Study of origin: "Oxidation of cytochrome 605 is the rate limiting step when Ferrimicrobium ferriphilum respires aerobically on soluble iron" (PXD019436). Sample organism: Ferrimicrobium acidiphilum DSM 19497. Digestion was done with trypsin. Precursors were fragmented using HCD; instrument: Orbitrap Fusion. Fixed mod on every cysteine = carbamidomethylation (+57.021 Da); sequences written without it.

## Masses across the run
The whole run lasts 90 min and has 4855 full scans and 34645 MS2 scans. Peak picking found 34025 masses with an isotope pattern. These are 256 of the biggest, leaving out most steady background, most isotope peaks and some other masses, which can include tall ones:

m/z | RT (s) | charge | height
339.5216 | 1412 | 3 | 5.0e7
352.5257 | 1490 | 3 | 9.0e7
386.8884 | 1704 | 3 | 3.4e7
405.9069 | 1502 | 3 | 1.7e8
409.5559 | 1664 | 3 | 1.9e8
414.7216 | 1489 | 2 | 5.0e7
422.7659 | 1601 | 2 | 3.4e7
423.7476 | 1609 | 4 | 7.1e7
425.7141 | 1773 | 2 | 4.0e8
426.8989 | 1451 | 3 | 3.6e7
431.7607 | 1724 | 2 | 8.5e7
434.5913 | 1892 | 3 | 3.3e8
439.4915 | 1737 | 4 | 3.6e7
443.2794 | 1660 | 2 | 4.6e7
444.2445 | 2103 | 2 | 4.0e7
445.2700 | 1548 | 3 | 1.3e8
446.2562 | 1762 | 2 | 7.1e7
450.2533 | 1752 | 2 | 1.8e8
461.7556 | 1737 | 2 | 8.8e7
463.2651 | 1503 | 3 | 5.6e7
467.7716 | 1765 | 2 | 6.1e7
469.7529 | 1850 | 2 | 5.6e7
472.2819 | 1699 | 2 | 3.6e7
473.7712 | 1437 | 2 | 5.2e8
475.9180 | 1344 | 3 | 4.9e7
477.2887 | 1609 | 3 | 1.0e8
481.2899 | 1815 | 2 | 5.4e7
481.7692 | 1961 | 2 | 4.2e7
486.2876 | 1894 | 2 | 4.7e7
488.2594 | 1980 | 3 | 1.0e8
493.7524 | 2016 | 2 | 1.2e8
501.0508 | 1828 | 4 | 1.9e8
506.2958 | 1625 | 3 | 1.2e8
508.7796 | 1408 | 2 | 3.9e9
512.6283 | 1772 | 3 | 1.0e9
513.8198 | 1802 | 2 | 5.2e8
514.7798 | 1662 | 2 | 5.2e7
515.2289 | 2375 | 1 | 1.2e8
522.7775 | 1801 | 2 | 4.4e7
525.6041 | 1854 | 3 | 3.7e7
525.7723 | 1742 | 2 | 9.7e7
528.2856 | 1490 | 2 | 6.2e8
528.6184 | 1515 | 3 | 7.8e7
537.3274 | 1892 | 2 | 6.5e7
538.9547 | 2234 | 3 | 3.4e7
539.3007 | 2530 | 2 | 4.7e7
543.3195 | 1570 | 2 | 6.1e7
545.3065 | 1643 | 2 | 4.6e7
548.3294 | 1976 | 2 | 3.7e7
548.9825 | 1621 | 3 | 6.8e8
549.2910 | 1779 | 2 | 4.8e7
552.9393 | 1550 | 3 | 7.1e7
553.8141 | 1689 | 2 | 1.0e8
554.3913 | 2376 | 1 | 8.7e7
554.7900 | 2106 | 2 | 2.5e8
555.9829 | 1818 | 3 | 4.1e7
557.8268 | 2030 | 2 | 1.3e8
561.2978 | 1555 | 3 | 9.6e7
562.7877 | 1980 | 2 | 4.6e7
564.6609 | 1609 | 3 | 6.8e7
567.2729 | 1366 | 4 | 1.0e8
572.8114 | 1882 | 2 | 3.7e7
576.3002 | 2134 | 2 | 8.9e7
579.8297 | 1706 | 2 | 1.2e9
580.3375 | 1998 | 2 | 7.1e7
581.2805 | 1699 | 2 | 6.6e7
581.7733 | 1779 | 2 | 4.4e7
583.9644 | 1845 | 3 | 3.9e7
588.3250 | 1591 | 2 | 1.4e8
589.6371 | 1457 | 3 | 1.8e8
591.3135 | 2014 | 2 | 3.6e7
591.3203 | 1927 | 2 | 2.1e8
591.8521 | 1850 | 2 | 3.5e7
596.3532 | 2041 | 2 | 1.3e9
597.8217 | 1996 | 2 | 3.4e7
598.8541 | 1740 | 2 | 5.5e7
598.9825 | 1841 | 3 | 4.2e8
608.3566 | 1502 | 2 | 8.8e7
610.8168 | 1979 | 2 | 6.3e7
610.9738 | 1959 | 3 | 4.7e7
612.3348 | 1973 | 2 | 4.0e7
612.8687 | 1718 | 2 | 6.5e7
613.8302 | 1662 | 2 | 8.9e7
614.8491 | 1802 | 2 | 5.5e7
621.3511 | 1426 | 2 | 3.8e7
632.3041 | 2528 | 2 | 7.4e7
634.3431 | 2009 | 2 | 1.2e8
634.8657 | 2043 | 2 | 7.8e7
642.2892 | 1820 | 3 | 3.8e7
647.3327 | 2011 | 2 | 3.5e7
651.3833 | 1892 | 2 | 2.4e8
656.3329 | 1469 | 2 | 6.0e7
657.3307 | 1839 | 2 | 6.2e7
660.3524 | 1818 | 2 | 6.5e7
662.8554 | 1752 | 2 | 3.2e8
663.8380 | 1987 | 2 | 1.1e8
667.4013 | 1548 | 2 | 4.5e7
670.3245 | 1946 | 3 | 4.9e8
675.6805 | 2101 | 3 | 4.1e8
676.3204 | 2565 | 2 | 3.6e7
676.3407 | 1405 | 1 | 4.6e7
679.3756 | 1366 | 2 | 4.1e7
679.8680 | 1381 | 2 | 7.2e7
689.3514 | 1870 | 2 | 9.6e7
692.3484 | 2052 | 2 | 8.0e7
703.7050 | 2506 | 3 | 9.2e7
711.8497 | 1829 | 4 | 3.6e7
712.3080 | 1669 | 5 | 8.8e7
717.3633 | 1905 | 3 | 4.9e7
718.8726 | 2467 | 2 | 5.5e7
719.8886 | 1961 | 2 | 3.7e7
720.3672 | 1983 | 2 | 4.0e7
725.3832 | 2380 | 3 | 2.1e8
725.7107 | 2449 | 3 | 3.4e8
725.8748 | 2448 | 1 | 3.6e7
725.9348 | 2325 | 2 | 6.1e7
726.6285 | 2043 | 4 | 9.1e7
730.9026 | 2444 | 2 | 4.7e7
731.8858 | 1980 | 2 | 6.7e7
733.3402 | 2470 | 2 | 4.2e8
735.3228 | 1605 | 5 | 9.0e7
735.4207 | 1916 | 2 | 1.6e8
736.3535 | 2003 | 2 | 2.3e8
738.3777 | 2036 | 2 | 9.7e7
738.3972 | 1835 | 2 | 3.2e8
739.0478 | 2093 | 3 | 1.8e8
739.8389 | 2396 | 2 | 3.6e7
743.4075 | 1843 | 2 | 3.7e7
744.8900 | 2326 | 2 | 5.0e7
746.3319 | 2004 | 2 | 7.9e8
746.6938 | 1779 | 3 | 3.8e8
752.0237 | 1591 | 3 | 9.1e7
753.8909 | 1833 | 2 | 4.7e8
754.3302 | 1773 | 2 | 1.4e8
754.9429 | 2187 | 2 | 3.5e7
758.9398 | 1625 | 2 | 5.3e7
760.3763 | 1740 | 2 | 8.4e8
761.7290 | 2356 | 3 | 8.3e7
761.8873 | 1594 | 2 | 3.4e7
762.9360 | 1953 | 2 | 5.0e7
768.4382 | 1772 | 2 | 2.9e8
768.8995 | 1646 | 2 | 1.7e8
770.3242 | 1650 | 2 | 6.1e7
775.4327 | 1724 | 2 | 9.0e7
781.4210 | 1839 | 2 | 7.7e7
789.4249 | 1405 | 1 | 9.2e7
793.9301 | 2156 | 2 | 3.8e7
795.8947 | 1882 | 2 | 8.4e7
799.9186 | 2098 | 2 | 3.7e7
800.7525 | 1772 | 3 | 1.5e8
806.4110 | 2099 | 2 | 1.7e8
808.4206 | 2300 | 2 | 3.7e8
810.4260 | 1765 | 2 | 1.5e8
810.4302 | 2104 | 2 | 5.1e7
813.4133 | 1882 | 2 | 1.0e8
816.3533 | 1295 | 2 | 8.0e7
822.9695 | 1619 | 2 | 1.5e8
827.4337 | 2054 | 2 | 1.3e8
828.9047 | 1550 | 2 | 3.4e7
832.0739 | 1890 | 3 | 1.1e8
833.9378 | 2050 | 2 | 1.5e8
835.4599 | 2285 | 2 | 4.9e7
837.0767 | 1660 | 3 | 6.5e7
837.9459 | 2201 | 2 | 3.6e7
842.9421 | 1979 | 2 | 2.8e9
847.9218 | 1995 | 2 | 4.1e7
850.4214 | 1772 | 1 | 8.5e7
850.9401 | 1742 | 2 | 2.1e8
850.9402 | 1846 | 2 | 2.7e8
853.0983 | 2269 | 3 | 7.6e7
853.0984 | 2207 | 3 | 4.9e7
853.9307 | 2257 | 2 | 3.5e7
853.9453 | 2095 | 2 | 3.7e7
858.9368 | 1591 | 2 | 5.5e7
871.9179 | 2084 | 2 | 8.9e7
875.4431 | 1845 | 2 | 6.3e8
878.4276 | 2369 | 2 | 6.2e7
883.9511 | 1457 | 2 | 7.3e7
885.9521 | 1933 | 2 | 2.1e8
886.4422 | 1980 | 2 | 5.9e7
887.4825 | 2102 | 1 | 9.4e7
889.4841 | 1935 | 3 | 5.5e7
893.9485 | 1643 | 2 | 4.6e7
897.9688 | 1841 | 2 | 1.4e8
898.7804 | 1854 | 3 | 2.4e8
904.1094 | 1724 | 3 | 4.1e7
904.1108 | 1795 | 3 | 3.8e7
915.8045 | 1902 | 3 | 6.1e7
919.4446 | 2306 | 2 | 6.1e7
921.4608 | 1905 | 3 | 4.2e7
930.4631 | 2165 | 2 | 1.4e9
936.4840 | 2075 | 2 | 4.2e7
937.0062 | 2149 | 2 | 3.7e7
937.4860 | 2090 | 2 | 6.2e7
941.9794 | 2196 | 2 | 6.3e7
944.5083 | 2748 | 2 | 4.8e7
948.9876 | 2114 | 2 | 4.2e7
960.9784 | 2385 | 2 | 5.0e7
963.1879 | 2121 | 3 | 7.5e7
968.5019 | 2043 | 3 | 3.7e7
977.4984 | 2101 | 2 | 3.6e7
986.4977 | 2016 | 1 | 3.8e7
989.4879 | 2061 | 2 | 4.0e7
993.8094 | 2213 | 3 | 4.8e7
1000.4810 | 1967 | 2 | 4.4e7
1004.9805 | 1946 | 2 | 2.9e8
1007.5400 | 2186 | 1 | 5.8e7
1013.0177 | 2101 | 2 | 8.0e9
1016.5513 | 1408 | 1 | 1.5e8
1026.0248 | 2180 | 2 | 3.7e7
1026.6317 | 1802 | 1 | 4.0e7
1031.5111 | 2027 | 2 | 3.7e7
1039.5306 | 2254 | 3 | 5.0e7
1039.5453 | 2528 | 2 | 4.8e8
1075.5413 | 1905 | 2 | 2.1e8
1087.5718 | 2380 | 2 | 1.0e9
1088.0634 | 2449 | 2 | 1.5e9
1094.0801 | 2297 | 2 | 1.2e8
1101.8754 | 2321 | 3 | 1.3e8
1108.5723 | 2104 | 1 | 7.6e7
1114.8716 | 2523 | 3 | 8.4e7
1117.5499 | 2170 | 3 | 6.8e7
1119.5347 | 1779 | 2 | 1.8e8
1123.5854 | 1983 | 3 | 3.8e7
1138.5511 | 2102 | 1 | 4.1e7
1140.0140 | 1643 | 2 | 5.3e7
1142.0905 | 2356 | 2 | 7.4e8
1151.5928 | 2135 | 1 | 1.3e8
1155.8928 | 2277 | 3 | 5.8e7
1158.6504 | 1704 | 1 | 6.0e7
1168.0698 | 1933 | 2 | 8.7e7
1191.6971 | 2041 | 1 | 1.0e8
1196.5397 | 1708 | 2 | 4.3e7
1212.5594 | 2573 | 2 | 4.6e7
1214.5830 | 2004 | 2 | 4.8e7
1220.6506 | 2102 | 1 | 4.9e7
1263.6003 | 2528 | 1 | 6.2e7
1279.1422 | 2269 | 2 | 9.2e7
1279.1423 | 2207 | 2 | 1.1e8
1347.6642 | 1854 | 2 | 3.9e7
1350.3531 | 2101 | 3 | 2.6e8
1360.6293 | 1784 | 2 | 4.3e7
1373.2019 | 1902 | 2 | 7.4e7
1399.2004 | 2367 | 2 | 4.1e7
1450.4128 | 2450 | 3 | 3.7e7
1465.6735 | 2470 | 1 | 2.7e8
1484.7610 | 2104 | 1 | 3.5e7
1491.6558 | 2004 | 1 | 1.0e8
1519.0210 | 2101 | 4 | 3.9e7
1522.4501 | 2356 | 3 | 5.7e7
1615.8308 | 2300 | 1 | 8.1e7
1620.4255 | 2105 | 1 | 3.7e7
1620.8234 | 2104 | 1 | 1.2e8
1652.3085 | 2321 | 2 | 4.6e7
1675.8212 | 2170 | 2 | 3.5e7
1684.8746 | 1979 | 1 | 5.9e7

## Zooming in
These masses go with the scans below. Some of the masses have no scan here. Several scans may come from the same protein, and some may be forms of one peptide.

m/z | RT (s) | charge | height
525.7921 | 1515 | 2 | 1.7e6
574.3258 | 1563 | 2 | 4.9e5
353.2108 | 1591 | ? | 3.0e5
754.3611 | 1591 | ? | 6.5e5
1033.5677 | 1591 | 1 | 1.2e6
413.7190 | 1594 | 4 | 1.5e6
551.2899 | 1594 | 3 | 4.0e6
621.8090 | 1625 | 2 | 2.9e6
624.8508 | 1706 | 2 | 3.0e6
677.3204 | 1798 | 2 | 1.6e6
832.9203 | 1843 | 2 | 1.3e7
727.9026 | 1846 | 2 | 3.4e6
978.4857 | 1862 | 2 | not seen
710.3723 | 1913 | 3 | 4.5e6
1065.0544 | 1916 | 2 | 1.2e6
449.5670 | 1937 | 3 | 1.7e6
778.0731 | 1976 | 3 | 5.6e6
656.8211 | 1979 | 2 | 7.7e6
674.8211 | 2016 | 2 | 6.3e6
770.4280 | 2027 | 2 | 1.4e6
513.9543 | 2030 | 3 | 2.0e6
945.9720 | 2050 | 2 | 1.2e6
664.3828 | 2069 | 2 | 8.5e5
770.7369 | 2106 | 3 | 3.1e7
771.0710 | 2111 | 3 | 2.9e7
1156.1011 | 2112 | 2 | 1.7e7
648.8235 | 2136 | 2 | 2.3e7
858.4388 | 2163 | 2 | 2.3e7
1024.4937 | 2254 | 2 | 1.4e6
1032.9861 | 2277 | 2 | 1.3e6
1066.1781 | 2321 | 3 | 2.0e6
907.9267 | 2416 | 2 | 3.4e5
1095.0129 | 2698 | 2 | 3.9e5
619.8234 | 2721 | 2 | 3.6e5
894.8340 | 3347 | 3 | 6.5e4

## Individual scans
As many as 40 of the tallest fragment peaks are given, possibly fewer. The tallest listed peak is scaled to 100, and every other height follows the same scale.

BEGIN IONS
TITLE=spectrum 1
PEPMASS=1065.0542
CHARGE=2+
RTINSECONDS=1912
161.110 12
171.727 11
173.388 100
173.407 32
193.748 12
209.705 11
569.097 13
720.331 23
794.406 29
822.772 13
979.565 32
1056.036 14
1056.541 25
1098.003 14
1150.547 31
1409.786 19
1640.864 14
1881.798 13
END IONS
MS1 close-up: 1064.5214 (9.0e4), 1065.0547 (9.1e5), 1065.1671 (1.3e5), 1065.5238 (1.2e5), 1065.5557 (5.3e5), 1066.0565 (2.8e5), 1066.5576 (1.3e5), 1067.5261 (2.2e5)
Assignment: VFSRDDSTELPPGVNQLVR
Confidence in the match: tentative
Alternative assignments: none found
Source protein: DNA-directed RNA polymerase subunit beta (rpoB, A0A0D8FWV3), if the peptide is right
Fragment assignments: b6 720.331; y9 979.565; parent-18^2 1056.036; parent-17^2 1056.541; b10 1150.547; y13 1409.786

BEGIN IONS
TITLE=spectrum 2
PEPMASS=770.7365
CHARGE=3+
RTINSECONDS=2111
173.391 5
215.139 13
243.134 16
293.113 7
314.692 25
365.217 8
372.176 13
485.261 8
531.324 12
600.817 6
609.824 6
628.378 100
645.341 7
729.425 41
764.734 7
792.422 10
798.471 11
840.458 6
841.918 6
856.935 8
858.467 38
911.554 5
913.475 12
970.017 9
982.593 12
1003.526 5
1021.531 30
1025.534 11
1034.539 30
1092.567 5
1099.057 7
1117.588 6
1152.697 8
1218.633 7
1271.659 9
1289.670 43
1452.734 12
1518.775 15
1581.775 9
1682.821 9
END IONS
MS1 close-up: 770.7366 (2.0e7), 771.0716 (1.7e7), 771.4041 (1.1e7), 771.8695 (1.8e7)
Assignment: LEEILGHPLDTAYETPGVLSR
Confidence in the match: confident
Alternative assignments: none found
Source protein: DNA-directed RNA polymerase subunit beta (rpoB, A0A0D8FWV3)
Fragment assignments: a2 215.139; b2 243.134; internal-YE 293.113; y6^2 314.692; y7^2 365.217; b3 372.176; b4 485.261; y5 531.324; b11-18^2 600.817; b11^2 609.824; y6 628.378; b12^2 645.341; y7 729.425; parent-18^3 764.734; b7 792.422; y8-18 840.458; b15^2 841.918; y16^2 856.935; y8 858.467; y17^2 913.475; y18^2 970.017; y9-18 1003.526; y9 1021.531; y19-18^2 1025.534; y19^2 1034.539; y10 1092.567; y20^2 1099.057; b10 1117.588; b11 1218.633; b12-18 1271.659; b12 1289.670; b13 1452.734; y14 1518.775; b14 1581.775; b15 1682.821

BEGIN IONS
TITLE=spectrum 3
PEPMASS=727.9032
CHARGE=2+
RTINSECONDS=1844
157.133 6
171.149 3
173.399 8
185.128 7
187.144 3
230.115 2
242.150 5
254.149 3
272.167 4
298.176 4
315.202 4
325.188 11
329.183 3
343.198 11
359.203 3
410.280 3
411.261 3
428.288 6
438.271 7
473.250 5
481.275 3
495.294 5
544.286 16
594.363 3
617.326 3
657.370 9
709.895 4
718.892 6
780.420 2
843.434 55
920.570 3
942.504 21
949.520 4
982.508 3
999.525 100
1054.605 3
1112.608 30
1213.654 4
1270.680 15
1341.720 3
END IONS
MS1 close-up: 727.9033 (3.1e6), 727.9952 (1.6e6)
Assignment: LAGTLGVDALANSPR
Confidence in the match: confident
Alternative assignments: none found
Source protein: Anion-transporting ATPase (FEAC_18510, A0A0D8FVU0)
Fragment assignments: a2 157.133; b2 185.128; internal-AGT 230.115; b3 242.150; a4 315.202; b4-18 325.188; internal-GTLG 329.183; b4 343.198; y3 359.203; b5-18 438.271; y4 473.250; b6-18 495.294; y5 544.286; b7-18 594.363; y6 657.370; parent-18^2 718.892; b9-18 780.420; y8 843.434; y9 942.504; y10-17 982.508; y10 999.525; y11 1112.608; y12 1213.654; y13 1270.680; y14 1341.720

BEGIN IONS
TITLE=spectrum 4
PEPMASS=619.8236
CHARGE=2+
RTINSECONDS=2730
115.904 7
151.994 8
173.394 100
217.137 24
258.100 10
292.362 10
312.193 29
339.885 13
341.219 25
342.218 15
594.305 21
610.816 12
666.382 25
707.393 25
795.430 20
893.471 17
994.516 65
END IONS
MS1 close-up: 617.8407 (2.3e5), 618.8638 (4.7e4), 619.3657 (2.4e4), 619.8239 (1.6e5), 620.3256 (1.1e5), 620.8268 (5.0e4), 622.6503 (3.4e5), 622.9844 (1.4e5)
Assignment: LMTWLFGWGK
Confidence in the match: fairly confident
Alternative assignments: none found
Source protein: Propanediol diffusion facilitator (pduF, A0A0D8FQ22)
Fragment assignments: a2 217.137; y5 594.305; parent-18^2 610.816; y6 707.393; y7 893.471; y8 994.516

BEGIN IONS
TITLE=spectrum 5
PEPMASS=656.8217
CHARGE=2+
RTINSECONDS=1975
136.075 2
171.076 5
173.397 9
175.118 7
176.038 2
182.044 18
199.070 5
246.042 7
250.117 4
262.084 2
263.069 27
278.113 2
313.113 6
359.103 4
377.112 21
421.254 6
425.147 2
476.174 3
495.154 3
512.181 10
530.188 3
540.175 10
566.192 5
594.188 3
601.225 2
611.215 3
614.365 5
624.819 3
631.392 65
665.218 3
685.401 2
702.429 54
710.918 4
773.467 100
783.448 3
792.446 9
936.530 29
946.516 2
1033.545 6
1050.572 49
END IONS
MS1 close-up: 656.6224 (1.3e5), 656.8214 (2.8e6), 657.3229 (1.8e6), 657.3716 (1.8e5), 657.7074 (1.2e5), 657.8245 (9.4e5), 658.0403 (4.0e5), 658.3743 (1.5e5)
Assignment: DM[Oxidation]NYAAPIFVR
Confidence in the match: confident
Alternative assignments: none found
Source protein: DNA-directed RNA polymerase subunit beta (rpoB, A0A0D8FWV3)
Fragment assignments: imm Y 136.075; y1 175.118; b2-64 199.070; internal-NY-28 250.117; internal-M[Oxidation]N 262.084; b2 263.069; internal-NY 278.113; b3-64 313.113; b3-18 359.103; b3 377.112; y3 421.254; internal-M[Oxidation]NY 425.147; b4-64 476.174; a4 512.181; b4 540.175; b5-17 594.188; b5 611.215; y5-17 614.365; parent-64^2 624.819; y5 631.392; b6-17 665.218; y6-17 685.401; y6 702.429; y7 773.467; y8 936.530; y9-17 1033.545; y9 1050.572

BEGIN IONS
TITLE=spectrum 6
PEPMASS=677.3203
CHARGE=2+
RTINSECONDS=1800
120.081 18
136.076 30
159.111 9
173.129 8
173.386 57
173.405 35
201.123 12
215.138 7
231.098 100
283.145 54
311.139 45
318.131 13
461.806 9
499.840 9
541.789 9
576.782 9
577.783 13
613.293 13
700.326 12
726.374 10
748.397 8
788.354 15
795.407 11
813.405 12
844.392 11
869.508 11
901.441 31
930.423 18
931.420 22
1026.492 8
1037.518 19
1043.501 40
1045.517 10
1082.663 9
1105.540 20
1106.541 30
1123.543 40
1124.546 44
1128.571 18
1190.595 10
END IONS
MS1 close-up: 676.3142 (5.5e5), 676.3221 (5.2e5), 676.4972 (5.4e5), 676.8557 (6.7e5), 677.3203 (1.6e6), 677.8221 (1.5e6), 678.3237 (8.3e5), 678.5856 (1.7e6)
Assignment: YFLSSTHSLSPD
Confidence in the match: leaning
Alternative assignments: none found
Source protein: Flippase-like domain-containing protein (FEAC_11110, A0A0D8FV57), if the peptide is right
Fragment assignments: imm F 120.081; imm Y 136.076; internal-LS-28 173.129; internal-LS 201.123; y2 231.098; a2 283.145; b2 311.139; y3 318.131; y9 930.423; y10 1043.501; b10-18 1105.540; b10 1123.543; b10 isotope 1124.546

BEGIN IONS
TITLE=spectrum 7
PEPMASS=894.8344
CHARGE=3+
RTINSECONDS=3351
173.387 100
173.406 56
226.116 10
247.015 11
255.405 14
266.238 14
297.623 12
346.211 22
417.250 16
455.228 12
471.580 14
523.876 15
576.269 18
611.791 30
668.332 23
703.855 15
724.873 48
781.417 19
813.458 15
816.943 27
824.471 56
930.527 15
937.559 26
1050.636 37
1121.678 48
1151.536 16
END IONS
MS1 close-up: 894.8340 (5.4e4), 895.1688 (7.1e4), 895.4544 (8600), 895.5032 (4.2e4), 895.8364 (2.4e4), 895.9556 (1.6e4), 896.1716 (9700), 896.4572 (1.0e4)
Assignment: ILPGAHQ[Deamidated]LSTGTAEAIALLFFLAAAGK
Confidence in the match: leaning
Alternative assignments: none found
Source protein: NADH-quinone oxidoreductase subunit L (nuoL, A0A0D8FYQ5), if the peptide is right
Fragment assignments: y4 346.211; y5 417.250; b15^2 724.873; b16^2 781.417; b8-18 813.458; b17^2 816.943; y8 824.471; y9 937.559; y10 1050.636; y11 1121.678

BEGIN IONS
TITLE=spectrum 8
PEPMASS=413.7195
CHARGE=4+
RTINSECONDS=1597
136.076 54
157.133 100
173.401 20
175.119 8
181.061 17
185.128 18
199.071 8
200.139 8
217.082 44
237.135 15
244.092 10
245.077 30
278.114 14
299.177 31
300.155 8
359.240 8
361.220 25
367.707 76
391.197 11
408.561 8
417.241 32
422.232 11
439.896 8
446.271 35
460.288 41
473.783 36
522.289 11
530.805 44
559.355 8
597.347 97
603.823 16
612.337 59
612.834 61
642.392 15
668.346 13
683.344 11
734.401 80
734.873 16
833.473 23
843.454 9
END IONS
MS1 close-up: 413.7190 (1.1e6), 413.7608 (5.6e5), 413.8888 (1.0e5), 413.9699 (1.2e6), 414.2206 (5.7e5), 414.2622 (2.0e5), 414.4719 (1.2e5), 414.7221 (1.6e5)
Assignment: AIDQ[Deamidated]YNLVHHVVSR
Confidence in the match: fairly confident
Alternative assignments: none found
Source protein: Propanediol diffusion facilitator (pduF, A0A0D8FQ22)
Fragment assignments: imm Y 136.076; a2 157.133; y1 175.119; b2 185.128; internal-DQ[Deamidated]-28 217.082; internal-VH 237.135; internal-DQ[Deamidated] 245.077; internal-YN 278.114; y5^2 299.177; b3 300.155; y3 361.220; y6^2 367.707; internal-YNL 391.197; y10^3 408.561; y7^2 417.241; y4 460.288; y8^2 473.783; y9-17^2 522.289; y9^2 530.805; y5 597.347; y10-17^2 603.823; y10^2 612.337; y10^2 isotope 612.834; y11-17^2 668.346; y6 734.401; y7 833.473

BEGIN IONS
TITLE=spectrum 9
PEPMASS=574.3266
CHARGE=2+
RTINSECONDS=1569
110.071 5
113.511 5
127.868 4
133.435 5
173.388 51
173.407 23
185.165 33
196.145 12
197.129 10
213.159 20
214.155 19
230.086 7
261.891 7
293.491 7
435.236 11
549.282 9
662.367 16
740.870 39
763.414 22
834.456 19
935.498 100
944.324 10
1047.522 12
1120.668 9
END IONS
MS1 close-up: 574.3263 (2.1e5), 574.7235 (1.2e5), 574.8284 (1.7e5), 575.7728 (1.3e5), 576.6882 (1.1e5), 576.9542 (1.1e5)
Assignment: IVTATINPYR
Confidence in the match: confident
Alternative assignments: none found
Source protein: DNA-directed RNA polymerase subunit beta (rpoB, A0A0D8FWV3)
Fragment assignments: a2 185.165; b2 213.159; y3 435.236; y4 549.282; y5 662.367; y6 763.414; y7 834.456; y8 935.498

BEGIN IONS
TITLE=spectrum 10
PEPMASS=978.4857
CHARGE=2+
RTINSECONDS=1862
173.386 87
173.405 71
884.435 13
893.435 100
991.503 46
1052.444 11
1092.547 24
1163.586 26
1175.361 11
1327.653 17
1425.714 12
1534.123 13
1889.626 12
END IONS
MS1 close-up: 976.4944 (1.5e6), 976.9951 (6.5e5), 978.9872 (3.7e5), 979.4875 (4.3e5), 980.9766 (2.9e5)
Assignment: VAPGASFYATPATASNQFR
Confidence in the match: tentative
Alternative assignments: none found
Source protein: HTH-type transcriptional regulatory protein GabR (gabR, A0A0D8FXC1), if the peptide is right
Fragment assignments: y17-18^2 884.435; y17^2 893.435; y9 991.503; y10 1092.547; y11 1163.586

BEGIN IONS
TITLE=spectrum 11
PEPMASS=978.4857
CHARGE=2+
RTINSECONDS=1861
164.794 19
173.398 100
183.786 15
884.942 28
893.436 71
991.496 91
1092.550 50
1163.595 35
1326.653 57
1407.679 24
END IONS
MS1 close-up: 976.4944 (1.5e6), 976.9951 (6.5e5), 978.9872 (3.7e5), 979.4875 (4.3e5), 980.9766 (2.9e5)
Assignment: VAPGASFYATPATASNQFR
Confidence in the match: fairly confident
Alternative assignments: none found
Source protein: HTH-type transcriptional regulatory protein GabR (gabR, A0A0D8FXC1)
Fragment assignments: y17^2 893.436; y9 991.496; y10 1092.550; y11 1163.595; y12 1326.653

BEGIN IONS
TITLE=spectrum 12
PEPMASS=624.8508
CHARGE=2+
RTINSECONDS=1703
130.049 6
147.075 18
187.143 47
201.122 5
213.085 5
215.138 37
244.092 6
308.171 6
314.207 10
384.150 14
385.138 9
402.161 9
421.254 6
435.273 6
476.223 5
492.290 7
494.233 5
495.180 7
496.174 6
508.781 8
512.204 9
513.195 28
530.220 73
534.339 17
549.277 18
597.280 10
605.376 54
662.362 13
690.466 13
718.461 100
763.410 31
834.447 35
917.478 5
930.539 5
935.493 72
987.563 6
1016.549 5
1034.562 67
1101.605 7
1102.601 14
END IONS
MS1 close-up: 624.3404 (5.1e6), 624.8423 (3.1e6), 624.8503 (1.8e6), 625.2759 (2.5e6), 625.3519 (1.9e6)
Against scan 9, this peptide measures about 101.05 Da heavier. The peaks in common include scan 9's y4, y5, y6, y7 and y8. Shifted by that mass: that scan's b2 to 314.207 (b3 here).
Assignment: TIVTATINPYR
Confidence in the match: confident
Alternative assignments: none found
Source protein: DNA-directed RNA polymerase subunit beta (rpoB, A0A0D8FWV3)
Fragment assignments: a2 187.143; internal-VT 201.122; b2 215.138; b3 314.207; y9-18^2 508.781; y4 549.277; y5 662.362; y6 763.410; y7 834.447; y8-18 917.478; y8 935.493; y9-18 1016.549; y9 1034.562

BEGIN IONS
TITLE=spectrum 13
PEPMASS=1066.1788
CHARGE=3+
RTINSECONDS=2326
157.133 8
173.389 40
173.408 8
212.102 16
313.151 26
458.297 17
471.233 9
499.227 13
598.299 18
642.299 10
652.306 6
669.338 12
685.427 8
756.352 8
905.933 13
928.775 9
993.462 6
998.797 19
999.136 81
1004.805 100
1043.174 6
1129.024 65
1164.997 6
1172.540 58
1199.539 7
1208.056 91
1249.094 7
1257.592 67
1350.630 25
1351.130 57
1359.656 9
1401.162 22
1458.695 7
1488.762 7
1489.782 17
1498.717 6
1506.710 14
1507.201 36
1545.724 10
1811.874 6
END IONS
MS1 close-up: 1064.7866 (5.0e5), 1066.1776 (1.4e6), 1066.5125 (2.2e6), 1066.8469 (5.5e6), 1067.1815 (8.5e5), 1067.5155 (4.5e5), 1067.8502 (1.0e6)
Assignment: AIPNTWVASPSFDGAHWDETEEAGGLPTIK
Confidence in the match: fairly confident
Alternative assignments: none found
Source protein: DNA-directed RNA polymerase subunit beta (rpoB, A0A0D8FWV3)
Fragment assignments: a2 157.133; internal-PN 212.102; internal-PNT 313.151; y4 458.297; internal-PNTW 499.227; internal-PNTWV 598.299; internal-PNTWVA 669.338; y7 685.427; y17^2 905.933; y28^3 1004.805; y21^2 1129.024; y22^2 1172.540; y23-17^2 1199.539; y23^2 1208.056; y24^2 1257.592; y25^2 1350.630; y25^2 isotope 1351.130; y13 1359.656; y26^2 1401.162; y28^2 1506.710; y28^2 isotope 1507.201

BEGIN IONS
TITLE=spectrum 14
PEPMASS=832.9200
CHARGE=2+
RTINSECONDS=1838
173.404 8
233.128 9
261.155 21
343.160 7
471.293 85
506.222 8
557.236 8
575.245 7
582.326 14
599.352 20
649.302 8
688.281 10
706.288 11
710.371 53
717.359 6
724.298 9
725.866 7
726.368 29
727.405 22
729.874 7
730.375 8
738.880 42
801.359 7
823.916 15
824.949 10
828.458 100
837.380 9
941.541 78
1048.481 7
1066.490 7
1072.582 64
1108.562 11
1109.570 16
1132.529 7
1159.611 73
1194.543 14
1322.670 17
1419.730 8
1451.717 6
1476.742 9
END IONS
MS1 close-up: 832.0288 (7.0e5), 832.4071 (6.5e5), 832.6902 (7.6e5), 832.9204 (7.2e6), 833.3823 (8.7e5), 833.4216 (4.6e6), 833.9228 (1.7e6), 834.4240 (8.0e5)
Assignment: STGPYSMITQQPLGGK
Confidence in the match: confident
Alternative assignments: none found
Source protein: DNA-directed RNA polymerase subunit beta (rpoB, A0A0D8FWV3)
Fragment assignments: y3 261.155; b4 343.160; y5 471.293; b5 506.222; b6-18 575.245; y6-17 582.326; y6 599.352; b7-18 706.288; y13^2 710.371; b7 724.298; y7 727.405; y14-18^2 729.874; y14-18^2 isotope 730.375; y14^2 738.880; parent-18^2 823.916; y8 828.458; b8 837.380; y9 941.541; b10-18 1048.481; b10 1066.490; y10 1072.582; y11 1159.611; b11 1194.543; y12 1322.670; y13 1419.730; y14 1476.742

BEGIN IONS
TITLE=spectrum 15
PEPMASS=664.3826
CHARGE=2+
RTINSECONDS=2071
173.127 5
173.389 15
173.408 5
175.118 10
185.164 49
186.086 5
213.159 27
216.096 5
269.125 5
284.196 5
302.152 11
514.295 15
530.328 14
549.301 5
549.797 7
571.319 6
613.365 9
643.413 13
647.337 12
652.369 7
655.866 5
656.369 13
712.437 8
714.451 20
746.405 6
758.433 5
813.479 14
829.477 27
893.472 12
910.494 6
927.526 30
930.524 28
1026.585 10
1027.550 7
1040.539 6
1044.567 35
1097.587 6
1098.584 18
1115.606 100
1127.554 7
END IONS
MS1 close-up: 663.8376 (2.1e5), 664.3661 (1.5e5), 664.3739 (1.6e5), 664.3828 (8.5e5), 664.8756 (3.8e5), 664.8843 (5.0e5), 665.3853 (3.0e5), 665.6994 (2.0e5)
Assignment: LVANTDAIELLR
Confidence in the match: confident
Alternative assignments: none found
Source protein: 16S/23S rRNA (Cytidine-2'-O)-methyltransferase TlyA (tlyA, A0A0D8FXV3)
Fragment assignments: y1 175.118; a2 185.164; internal-AN 186.086; b2 213.159; internal-NT 216.096; b3 284.196; y4 530.328; y10-18^2 549.301; y10-17^2 549.797; y5 643.413; parent-17^2 655.866; y6 714.451; y7 829.477; y8 930.524; y9-17 1027.550; y9 1044.567; y10-18 1097.587; y10-17 1098.584; y10 1115.606

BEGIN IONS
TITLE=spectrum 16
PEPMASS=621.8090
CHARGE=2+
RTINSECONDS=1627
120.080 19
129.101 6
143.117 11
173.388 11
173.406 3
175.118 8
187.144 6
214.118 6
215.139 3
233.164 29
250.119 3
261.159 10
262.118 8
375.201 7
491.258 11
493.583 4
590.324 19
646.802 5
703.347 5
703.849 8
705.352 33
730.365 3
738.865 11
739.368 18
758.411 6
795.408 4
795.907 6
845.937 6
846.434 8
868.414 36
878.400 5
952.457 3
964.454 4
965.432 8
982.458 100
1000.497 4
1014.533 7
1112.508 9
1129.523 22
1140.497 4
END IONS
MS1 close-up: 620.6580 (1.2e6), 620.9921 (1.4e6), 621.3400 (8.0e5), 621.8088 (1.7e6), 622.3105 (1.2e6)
Assignment: IFNYDVNTTR
Confidence in the match: confident
Alternative assignments: none found
Source protein: Flippase-like domain-containing protein (FEAC_11110, A0A0D8FV57)
Fragment assignments: imm F 120.080; y1 175.118; internal-VN 214.118; a2 233.164; b2 261.159; internal-FN 262.118; b3 375.201; y4 491.258; y5 590.324; y6 705.352; y7 868.414; y8-18 964.454; y8-17 965.432; y8 982.458; y9-17 1112.508; y9 1129.523

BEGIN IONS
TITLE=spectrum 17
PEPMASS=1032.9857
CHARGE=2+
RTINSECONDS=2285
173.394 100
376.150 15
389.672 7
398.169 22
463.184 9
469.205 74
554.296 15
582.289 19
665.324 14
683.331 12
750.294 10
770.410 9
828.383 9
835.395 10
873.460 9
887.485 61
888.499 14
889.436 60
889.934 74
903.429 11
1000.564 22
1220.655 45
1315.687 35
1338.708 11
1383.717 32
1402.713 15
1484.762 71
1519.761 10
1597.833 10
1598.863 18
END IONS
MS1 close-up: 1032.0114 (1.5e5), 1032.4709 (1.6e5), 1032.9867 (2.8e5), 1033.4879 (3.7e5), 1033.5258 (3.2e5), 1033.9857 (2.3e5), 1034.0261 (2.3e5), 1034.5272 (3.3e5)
Assignment: TGEPYDSPVM[Oxidation]VGYVYMIK
Confidence in the match: fairly confident
Alternative assignments: none found
Source protein: DNA-directed RNA polymerase subunit beta (rpoB, A0A0D8FWV3)
Fragment assignments: y4 554.296; b7 750.294; y7 873.460; y15^2 889.436; y15^2 isotope 889.934; y11 1315.687; y12 1402.713

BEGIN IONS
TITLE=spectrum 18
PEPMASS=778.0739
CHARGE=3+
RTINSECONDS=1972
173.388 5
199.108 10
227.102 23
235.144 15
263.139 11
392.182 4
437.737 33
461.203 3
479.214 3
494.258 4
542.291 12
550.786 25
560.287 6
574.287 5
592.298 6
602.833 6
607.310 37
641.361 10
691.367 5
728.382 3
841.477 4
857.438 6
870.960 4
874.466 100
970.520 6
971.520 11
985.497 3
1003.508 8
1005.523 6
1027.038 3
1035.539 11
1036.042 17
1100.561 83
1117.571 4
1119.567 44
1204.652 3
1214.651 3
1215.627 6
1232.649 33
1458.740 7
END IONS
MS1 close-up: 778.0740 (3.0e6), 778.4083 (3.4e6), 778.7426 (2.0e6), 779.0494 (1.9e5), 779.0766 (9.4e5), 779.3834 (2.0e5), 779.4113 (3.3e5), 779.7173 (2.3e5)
Assignment: VYESIVKGENIPEPGIPESFK
Confidence in the match: confident
Alternative assignments: none found
Source protein: DNA-directed RNA polymerase subunit beta (rpoB, A0A0D8FWV3)
Fragment assignments: internal-PE-28 199.108; internal-PE 227.102; a2 235.144; b2 263.139; b3 392.182; y8^2 437.737; b4-18 461.203; b4 479.214; b9-18^2 494.258; y10^2 550.786; b10^2 560.287; b5-18 574.287; b5 592.298; y5 607.310; b6 691.367; y8-17 857.438; y16^2 870.960; y8 874.466; y9-18 985.497; y9 1003.508; b9 1005.523; y19^2 1035.539; y19^2 isotope 1036.042; y10 1100.561; b10 1119.567; a11 1204.652; b11-18 1214.651; b11-17 1215.627; b11 1232.649; b13 1458.740

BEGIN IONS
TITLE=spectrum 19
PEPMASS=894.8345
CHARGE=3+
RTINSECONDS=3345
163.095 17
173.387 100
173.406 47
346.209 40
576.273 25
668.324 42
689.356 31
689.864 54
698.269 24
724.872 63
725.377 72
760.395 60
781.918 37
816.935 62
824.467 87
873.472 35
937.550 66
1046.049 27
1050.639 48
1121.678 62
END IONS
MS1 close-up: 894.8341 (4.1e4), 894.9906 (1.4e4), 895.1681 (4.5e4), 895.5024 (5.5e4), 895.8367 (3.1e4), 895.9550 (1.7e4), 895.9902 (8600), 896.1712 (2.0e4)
Assignment: ILPGAHQ[Deamidated]LSTGTAEAIALLFFLAAAGK
Confidence in the match: leaning
Alternative assignments: none found
Source protein: NADH-quinone oxidoreductase subunit L (nuoL, A0A0D8FYQ5), if the peptide is right
Fragment assignments: y4 346.209; b14^2 689.356; b15^2 724.872; b15^2 isotope 725.377; b17^2 816.935; y8 824.467; b18^2 873.472; y9 937.550; y10 1050.639; y11 1121.678

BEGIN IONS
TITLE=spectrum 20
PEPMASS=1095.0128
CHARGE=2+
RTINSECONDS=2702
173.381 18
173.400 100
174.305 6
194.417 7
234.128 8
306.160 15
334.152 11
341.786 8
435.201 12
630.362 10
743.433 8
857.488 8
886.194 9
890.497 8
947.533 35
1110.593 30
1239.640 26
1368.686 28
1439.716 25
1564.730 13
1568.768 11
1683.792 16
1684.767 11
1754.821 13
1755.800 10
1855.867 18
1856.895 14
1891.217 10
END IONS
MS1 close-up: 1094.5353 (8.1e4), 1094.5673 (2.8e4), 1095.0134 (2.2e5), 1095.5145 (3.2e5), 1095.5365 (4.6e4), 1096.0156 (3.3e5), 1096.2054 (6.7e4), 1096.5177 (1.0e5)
Assignment: WFTADEAQ[Deamidated]EYGFIDQVIR
Confidence in the match: confident
Alternative assignments: none found
Source protein: ATP-dependent Clp protease proteolytic subunit (clpP1, A0A0D8FVW7)
Fragment assignments: a2 306.160; b2 334.152; b3 435.201; y5 630.362; y6 743.433; y7 890.497; y8 947.533; y9 1110.593; y10 1239.640; y11 1368.686; y12 1439.716; y13 1568.768; y14 1683.792; y15 1754.821; y16 1855.867

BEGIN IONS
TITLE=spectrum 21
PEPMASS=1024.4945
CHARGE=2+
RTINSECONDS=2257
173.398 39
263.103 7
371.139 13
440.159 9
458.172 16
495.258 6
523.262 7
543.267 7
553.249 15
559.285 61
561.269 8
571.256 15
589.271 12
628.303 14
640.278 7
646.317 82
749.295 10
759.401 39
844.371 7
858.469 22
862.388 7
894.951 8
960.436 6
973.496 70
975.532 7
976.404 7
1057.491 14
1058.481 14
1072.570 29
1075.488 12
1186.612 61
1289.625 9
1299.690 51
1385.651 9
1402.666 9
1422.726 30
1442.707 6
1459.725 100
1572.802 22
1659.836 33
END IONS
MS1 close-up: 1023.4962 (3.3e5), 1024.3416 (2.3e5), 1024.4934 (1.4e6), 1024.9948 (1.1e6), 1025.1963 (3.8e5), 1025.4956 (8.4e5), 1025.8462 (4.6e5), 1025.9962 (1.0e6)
Assignment: EMQSLCLNVDVLSPTGER
Confidence in the match: confident
Alternative assignments: none found
Source protein: DNA-directed RNA polymerase subunit beta (rpoB, A0A0D8FWV3)
Fragment assignments: b3-18 371.139; b4-18 458.172; y5 559.285; a5 561.269; b5-18 571.256; b5 589.271; y6-18 628.303; y6 646.317; b6 749.295; y7 759.401; b7-18 844.371; y8 858.469; b7 862.388; y9 973.496; b9-18 1057.491; b9-17 1058.481; y10 1072.570; b9 1075.488; y11 1186.612; y12 1299.690; b12-17 1385.651; b12 1402.666; y13-17 1442.707; y13 1459.725; y14 1572.802; y15 1659.836

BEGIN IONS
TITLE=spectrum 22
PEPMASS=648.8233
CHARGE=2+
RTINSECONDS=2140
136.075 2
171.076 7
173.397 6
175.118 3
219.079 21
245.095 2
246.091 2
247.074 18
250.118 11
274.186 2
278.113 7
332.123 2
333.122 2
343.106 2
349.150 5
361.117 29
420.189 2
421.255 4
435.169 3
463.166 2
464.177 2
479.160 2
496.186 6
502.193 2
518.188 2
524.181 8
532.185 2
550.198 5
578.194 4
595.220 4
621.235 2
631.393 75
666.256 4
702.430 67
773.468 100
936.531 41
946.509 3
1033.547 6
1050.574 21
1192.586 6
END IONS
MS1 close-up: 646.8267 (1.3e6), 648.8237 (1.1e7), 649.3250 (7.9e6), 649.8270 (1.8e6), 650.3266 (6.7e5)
Relative to scan 5, the neutral mass is about 16.00 Da lighter. The peaks in common include scan 5's y1, y3, y5, y6, y7, y8 and y9. Moved by the same mass: that scan's b2 to 247.074, b3 to 361.117, b4 to 524.181, b5 to 595.220.
Assignment: DMNYAAPIFVR
Confidence in the match: confident
Alternative assignments: none found
Source protein: DNA-directed RNA polymerase subunit beta (rpoB, A0A0D8FWV3)
Fragment assignments: imm Y 136.075; y1 175.118; a2 219.079; internal-MN 246.091; b2 247.074; internal-NY-28 250.118; y2 274.186; internal-NY 278.113; a3 333.122; b3-18 343.106; internal-NYA 349.150; b3 361.117; internal-NYAA 420.189; y3 421.255; a4 496.186; b4 524.181; b5-17 578.194; b5 595.220; y5 631.393; b6 666.256; y6 702.430; y7 773.468; y8 936.531; y9-17 1033.547; y9 1050.574

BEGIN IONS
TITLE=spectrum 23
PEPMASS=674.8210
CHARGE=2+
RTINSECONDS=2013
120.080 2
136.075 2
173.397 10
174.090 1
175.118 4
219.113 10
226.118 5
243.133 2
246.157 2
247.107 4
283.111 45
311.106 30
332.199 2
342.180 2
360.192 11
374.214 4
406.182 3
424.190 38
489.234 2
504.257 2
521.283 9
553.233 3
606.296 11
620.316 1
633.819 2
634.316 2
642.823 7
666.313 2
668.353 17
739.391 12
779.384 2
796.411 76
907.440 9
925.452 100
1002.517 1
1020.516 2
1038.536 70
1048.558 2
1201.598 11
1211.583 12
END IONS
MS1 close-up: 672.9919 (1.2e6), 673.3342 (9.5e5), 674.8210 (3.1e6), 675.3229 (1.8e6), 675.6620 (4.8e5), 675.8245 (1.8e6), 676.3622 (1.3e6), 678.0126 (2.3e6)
Assignment: M[Oxidation]YLEGAFFQAR
Confidence in the match: confident
Alternative assignments: none found
Source protein: DNA-directed RNA polymerase subunit beta (rpoB, A0A0D8FWV3)
Fragment assignments: imm F 120.080; imm Y 136.075; y1 175.118; internal-AF 219.113; internal-LE 243.133; y2 246.157; b2-64 247.107; a2 283.111; b2 311.106; b3-64 360.192; y3 374.214; b3-18 406.182; b3 424.190; b4-64 489.234; y4-17 504.257; y4 521.283; b4 553.233; parent-64^2 642.823; parent-17^2 666.313; y5 668.353; y6 739.391; y7-17 779.384; y7 796.411; y8-18 907.440; y8 925.452; y9 1038.536; y10 1201.598

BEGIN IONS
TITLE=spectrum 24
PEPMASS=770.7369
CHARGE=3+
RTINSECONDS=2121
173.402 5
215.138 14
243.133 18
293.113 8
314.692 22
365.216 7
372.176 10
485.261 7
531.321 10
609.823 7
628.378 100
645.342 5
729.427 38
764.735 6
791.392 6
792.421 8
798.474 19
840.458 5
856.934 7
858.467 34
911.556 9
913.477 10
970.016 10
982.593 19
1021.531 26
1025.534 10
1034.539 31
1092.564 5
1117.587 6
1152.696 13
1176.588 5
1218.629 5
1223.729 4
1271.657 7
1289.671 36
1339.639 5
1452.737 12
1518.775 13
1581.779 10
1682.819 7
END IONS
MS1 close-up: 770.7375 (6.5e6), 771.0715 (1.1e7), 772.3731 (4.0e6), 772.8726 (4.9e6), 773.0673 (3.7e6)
The same precursor as scan 2 and at about the same time. The peaks in common include that scan's y8, y9, y10, y14, y16^2, y17^2, y18^2 and y19^2.
Assignment: LEEILGHPLDTAYETPGVLSR
Confidence in the match: confident
Alternative assignments: none found
Source protein: DNA-directed RNA polymerase subunit beta (rpoB, A0A0D8FWV3)
Fragment assignments: a2 215.138; b2 243.133; internal-YE 293.113; y6^2 314.692; y7^2 365.216; b3 372.176; b4 485.261; y5 531.321; b11^2 609.823; y6 628.378; b12^2 645.342; y7 729.427; parent-18^3 764.735; b14^2 791.392; b7 792.421; y8-18 840.458; y16^2 856.934; y8 858.467; y17^2 913.477; y18^2 970.016; y9 1021.531; y19-18^2 1025.534; y19^2 1034.539; y10 1092.564; b10 1117.587; y11-17 1176.588; b11 1218.629; b12-18 1271.657; b12 1289.671; b13 1452.737; y14 1518.775; b14 1581.779; b15 1682.819

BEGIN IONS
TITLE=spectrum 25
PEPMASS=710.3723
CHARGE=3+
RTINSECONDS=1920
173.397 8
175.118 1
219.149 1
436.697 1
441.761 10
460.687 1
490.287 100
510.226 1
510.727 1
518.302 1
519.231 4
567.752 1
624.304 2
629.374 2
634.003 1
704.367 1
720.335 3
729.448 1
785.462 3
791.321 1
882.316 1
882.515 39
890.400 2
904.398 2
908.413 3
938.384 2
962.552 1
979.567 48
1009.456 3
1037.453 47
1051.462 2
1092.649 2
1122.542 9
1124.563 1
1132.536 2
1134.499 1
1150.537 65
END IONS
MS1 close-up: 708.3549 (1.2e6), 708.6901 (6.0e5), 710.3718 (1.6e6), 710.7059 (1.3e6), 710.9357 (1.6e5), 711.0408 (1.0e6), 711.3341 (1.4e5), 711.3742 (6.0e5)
Assignment: VFSRDDSTELPPGVNQLVR
Confidence in the match: fairly confident
Alternative assignments: none found
Source protein: DNA-directed RNA polymerase subunit beta (rpoB, A0A0D8FWV3)
Fragment assignments: y1 175.118; a2 219.149; y8^2 441.761; y9^2 490.287; b9-18^2 510.226; b9-18^2 isotope 510.727; b9^2 519.231; b11^2 624.304; y5 629.374; parent-18^3 704.367; b6 720.335; y7 785.462; y8 882.515; b8-18 890.400; b8 908.413; y9 979.567; a9 1009.456; b9 1037.453; y10 1092.649; a10 1122.542; b10-18 1132.536; b10 1150.537

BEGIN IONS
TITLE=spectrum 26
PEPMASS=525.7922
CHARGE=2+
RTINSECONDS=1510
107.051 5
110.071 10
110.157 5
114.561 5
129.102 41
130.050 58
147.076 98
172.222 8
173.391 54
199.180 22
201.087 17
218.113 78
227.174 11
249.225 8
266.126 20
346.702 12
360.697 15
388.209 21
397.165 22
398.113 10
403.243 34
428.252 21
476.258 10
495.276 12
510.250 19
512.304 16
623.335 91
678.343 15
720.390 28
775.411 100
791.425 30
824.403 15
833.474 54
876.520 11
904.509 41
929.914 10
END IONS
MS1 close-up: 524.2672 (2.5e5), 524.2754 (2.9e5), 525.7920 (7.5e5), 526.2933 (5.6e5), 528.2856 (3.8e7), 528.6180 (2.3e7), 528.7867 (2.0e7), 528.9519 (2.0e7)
Assignment: ILMHQPLAQ
Confidence in the match: confident
Alternative assignments: none found
Source protein: ATP-dependent Clp protease proteolytic subunit (clpP1, A0A0D8FVW7)
Fragment assignments: imm H 110.071; y1-17 130.050; y1 147.076; a2 199.180; y2-17 201.087; y2 218.113; b2 227.174; internal-HQ 266.126; b6^2 360.697; internal-MHQ 397.165; y4 428.252; b4 495.276; internal-LMHQ 510.250; b5 623.335; b6 720.390; y7 824.403; b7 833.474; b8 904.509

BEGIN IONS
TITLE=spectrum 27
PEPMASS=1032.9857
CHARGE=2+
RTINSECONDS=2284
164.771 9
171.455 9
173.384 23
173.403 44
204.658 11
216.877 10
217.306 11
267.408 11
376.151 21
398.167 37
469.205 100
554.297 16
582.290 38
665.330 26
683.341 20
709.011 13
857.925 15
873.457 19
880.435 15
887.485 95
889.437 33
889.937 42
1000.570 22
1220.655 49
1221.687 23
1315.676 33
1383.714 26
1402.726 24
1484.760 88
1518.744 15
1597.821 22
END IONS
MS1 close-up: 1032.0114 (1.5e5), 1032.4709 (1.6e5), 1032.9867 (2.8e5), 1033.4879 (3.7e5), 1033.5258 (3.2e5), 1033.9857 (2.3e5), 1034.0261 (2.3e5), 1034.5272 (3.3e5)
The same precursor as scan 17 and at about the same time. Recurring here: scan 17's y4, y7, y11, y12 and y15^2.
Assignment: TGEPYDSPVM[Oxidation]VGYVYMIK
Confidence in the match: fairly confident
Alternative assignments: none found
Source protein: DNA-directed RNA polymerase subunit beta (rpoB, A0A0D8FWV3)
Fragment assignments: y4 554.297; y7 873.457; y15-18^2 880.435; y15^2 889.437; y15^2 isotope 889.937; y11 1315.676; y12 1402.726

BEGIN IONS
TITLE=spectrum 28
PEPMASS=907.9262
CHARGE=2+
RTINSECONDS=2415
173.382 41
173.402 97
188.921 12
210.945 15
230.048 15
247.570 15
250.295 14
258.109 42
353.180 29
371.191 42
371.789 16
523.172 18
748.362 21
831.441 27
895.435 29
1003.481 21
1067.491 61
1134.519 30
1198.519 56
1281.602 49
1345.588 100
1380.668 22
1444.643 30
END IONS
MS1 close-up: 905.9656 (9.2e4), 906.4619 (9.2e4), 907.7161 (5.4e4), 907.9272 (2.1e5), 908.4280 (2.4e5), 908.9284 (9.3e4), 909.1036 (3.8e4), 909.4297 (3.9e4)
Assignment: EQIVFMGDFPLM[Oxidation]TDR
Confidence in the match: confident
Alternative assignments: none found
Source protein: DNA-directed RNA polymerase subunit beta (rpoB, A0A0D8FWV3)
Fragment assignments: b2 258.109; b3-18 353.180; b3 371.191; b6 748.362; y7 895.435; y9-64 1003.481; b9 1067.491; y10-64 1134.519; y10 1198.519; y11 1345.588; y12 1444.643

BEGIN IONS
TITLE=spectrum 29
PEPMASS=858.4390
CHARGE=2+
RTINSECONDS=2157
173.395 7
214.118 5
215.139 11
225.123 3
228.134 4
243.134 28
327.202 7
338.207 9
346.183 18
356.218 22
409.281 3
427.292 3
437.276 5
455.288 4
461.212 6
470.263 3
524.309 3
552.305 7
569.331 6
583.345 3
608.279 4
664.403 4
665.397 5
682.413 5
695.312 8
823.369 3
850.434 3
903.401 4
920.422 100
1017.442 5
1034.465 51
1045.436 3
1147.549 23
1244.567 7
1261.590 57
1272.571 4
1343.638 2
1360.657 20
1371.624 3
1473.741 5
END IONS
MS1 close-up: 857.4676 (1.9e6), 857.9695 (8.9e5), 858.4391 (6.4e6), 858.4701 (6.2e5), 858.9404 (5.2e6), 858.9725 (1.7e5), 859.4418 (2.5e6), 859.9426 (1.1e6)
Assignment: ELLVNLNPQSFDGNR
Confidence in the match: confident
Alternative assignments: none found
Source protein: DNA-directed RNA polymerase subunit beta (rpoB, A0A0D8FWV3)
Fragment assignments: internal-VN 214.118; a2 215.139; b2-18 225.123; internal-NL 228.134; b2 243.134; internal-LVN 327.202; b3-18 338.207; y3 346.183; b3 356.218; a4 427.292; b4-18 437.276; b4 455.288; y4 461.212; b5-17 552.305; b5 569.331; y5 608.279; b6-18 664.403; b6 682.413; y6 695.312; y7 823.369; y8-17 903.401; y8 920.422; y9-17 1017.442; y9 1034.465; y10 1147.549; y11-17 1244.567; y11 1261.590; y12-17 1343.638; y12 1360.657; y13 1473.741

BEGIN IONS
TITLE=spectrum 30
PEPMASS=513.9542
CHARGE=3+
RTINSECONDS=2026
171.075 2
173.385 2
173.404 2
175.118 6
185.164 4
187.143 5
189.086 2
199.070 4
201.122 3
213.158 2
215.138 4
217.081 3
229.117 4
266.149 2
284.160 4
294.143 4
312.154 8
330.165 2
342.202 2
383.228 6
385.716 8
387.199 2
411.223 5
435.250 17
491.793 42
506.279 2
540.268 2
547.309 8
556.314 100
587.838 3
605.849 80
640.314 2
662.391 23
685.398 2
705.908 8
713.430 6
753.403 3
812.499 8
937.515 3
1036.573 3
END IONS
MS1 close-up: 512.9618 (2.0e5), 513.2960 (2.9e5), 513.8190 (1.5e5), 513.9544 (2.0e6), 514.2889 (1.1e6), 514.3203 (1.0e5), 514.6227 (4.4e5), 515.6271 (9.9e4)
Assignment: ESIVELVINRPDR
Confidence in the match: confident
Alternative assignments: none found
Source protein: Putative enoyl-CoA hydratase echA8 (echA83, A0A0D8FVV3)
Fragment assignments: y1 175.118; internal-IV-28 185.164; a2 189.086; b2-18 199.070; internal-SI 201.122; internal-IV 213.158; b2 217.081; internal-VE 229.117; b3-18 312.154; b3 330.165; internal-IVE 342.202; y6^2 385.716; y3 387.199; b4-18 411.223; y7^2 435.250; y8^2 491.793; b5-18 540.268; y9-18^2 547.309; y9^2 556.314; y10^2 605.849; y5-17 640.314; y11^2 662.391; y12^2 705.908; y6-17 753.403

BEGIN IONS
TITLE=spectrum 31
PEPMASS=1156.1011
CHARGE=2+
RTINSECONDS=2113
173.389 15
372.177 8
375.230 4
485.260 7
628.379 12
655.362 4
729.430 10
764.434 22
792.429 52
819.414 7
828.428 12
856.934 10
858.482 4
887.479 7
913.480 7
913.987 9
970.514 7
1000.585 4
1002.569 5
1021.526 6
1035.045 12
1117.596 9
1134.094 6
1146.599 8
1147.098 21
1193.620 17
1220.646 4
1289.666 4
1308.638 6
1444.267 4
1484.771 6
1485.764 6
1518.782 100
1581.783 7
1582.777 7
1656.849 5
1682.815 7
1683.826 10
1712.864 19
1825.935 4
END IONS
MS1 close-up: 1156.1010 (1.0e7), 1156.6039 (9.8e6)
Assignment: LEEILGHPLDTAYETPGVLSR isolated at M+1
Confidence in the match: confident
Alternative assignments: none found
Source protein: DNA-directed RNA polymerase subunit beta (rpoB, A0A0D8FWV3)
Fragment assignments: b3 372.177; y3 375.230; b4 485.260; y6 628.379; b6 655.362; y7 729.430; a7 764.434; b7 792.429; y15-18^2 819.414; y15^2 828.428; y16^2 856.934; y8 858.482; y17^2 913.480; y17^2 isotope 913.987; b9 1002.569; y9 1021.526; b10 1117.596; parent-18^2 1146.599; parent-17^2 1147.098; y11 1193.620; b12 1289.666; y12 1308.638; y14 1518.782; b14 1581.783; b14 isotope 1582.777; b15 1682.815; b15 isotope 1683.826; y16 1712.864; y17 1825.935

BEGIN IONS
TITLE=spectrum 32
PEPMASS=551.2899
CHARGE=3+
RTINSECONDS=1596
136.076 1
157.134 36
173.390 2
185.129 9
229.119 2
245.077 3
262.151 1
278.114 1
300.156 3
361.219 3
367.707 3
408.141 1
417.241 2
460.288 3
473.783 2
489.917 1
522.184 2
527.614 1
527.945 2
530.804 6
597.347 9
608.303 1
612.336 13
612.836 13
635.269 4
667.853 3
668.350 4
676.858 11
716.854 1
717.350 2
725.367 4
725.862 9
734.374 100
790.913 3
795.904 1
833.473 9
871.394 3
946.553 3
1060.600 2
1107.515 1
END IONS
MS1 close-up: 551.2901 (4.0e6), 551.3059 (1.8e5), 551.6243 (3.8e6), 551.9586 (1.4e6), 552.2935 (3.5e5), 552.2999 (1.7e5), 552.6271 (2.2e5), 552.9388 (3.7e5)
The same neutral mass as scan 8, at another charge and at about the same time. Recurring here: that scan's y4, y5, y6^2, y7, y7^2, y8^2, y9^2 and y10^2.
Assignment: AIDQ[Deamidated]YNLVHHVVSR
Confidence in the match: confident
Alternative assignments: none found
Source protein: Propanediol diffusion facilitator (pduF, A0A0D8FQ22)
Fragment assignments: imm Y 136.076; a2 157.134; b2 185.129; internal-ID 229.119; internal-DQ[Deamidated] 245.077; y2 262.151; internal-YN 278.114; b3 300.156; y3 361.219; y6^2 367.707; internal-DQ[Deamidated]Y 408.141; y7^2 417.241; y4 460.288; y8^2 473.783; y12^3 489.917; internal-DQ[Deamidated]YN 522.184; y13^3 527.614; y13^3 isotope 527.945; y9^2 530.804; y5 597.347; y10^2 612.336; y10^2 isotope 612.836; y11-18^2 667.853; y11-17^2 668.350; y11^2 676.858; y12-18^2 725.367; y12-17^2 725.862; y12^2 734.374; y13^2 790.913; y7 833.473; y8 946.553; y9 1060.600

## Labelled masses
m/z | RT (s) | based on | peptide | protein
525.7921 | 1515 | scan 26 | ILMHQPLAQ | clpP1
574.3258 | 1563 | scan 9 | IVTATINPYR | rpoB
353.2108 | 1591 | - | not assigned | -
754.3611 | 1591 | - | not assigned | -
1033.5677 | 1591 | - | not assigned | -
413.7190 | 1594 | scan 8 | AIDQ[Deamidated]YNLVHHVVSR | pduF
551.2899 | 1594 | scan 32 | AIDQ[Deamidated]YNLVHHVVSR | pduF
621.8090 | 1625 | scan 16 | IFNYDVNTTR | Flippase-like domain-containing protein (A0A0D8FV57)
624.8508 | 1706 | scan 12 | TIVTATINPYR | rpoB
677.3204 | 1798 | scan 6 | YFLSSTHSLSPD (uncertain) | Flippase-like domain-containing protein (A0A0D8FV57), if the peptide is right
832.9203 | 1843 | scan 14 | STGPYSMITQQPLGGK | rpoB
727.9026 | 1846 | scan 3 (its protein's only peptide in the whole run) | LAGTLGVDALANSPR | Anion-transporting ATPase (A0A0D8FVU0) (rests on one peptide)
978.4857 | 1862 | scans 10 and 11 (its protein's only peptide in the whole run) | VAPGASFYATPATASNQFR | gabR (rests on one peptide)
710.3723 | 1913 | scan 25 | VFSRDDSTELPPGVNQLVR | rpoB
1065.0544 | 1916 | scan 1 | VFSRDDSTELPPGVNQLVR (uncertain) | rpoB, if the peptide is right
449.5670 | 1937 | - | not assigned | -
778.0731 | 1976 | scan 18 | VYESIVKGENIPEPGIPESFK | rpoB
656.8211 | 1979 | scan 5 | DM[Oxidation]NYAAPIFVR | rpoB
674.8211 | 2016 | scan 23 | M[Oxidation]YLEGAFFQAR | rpoB
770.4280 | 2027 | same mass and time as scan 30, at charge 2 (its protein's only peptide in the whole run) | ESIVELVINRPDR | echA83 (rests on one peptide)
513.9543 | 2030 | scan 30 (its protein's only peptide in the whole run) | ESIVELVINRPDR | echA83 (rests on one peptide)
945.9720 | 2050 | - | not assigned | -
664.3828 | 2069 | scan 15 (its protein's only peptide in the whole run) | LVANTDAIELLR | tlyA (rests on one peptide)
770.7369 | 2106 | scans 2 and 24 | LEEILGHPLDTAYETPGVLSR | rpoB
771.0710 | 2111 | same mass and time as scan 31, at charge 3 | LEEILGHPLDTAYETPGVLSR isolated at M+1 | rpoB
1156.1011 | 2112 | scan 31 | LEEILGHPLDTAYETPGVLSR isolated at M+1 | rpoB
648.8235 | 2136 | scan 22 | DMNYAAPIFVR | rpoB
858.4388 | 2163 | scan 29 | ELLVNLNPQSFDGNR | rpoB
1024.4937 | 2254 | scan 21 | EMQSLCLNVDVLSPTGER | rpoB
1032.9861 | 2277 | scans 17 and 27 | TGEPYDSPVM[Oxidation]VGYVYMIK | rpoB
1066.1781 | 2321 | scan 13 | AIPNTWVASPSFDGAHWDETEEAGGLPTIK | rpoB
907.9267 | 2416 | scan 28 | EQIVFMGDFPLM[Oxidation]TDR | rpoB
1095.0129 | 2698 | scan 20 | WFTADEAQ[Deamidated]EYGFIDQVIR | clpP1
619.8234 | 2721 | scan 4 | LMTWLFGWGK | pduF
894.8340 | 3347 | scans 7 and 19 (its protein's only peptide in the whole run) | ILPGAHQ[Deamidated]LSTGTAEAIALLFFLAAAGK (uncertain) | nuoL, if the peptide is right (rests on one peptide)

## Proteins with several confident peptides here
- Scans 2, 5, 9, 12, 13, 14, 17, 18, 21, 22, 23, 24, 25, 27, 28, 29 and 31: 13 peptides of DNA-directed RNA polymerase subunit beta (rpoB, A0A0D8FWV3). These scans cover residues 86-96, 109-123, 155-165, 257-267, 290-310, 843-861, 955-999, 1014-1031, 1044-1059, 1101-1121 and 1126-1143 of its 1183 residues. Scan 1 may belong here too.
- Scans 4, 8 and 32: 2 peptides of Propanediol diffusion facilitator (pduF, A0A0D8FQ22). These scans cover residues 113-126 and 217-226 of its 292 residues.
- Scans 20 and 26: 2 peptides of ATP-dependent Clp protease proteolytic subunit (clpP1, A0A0D8FVW7). These scans cover residues 137-145 and 191-208 of its 221 residues.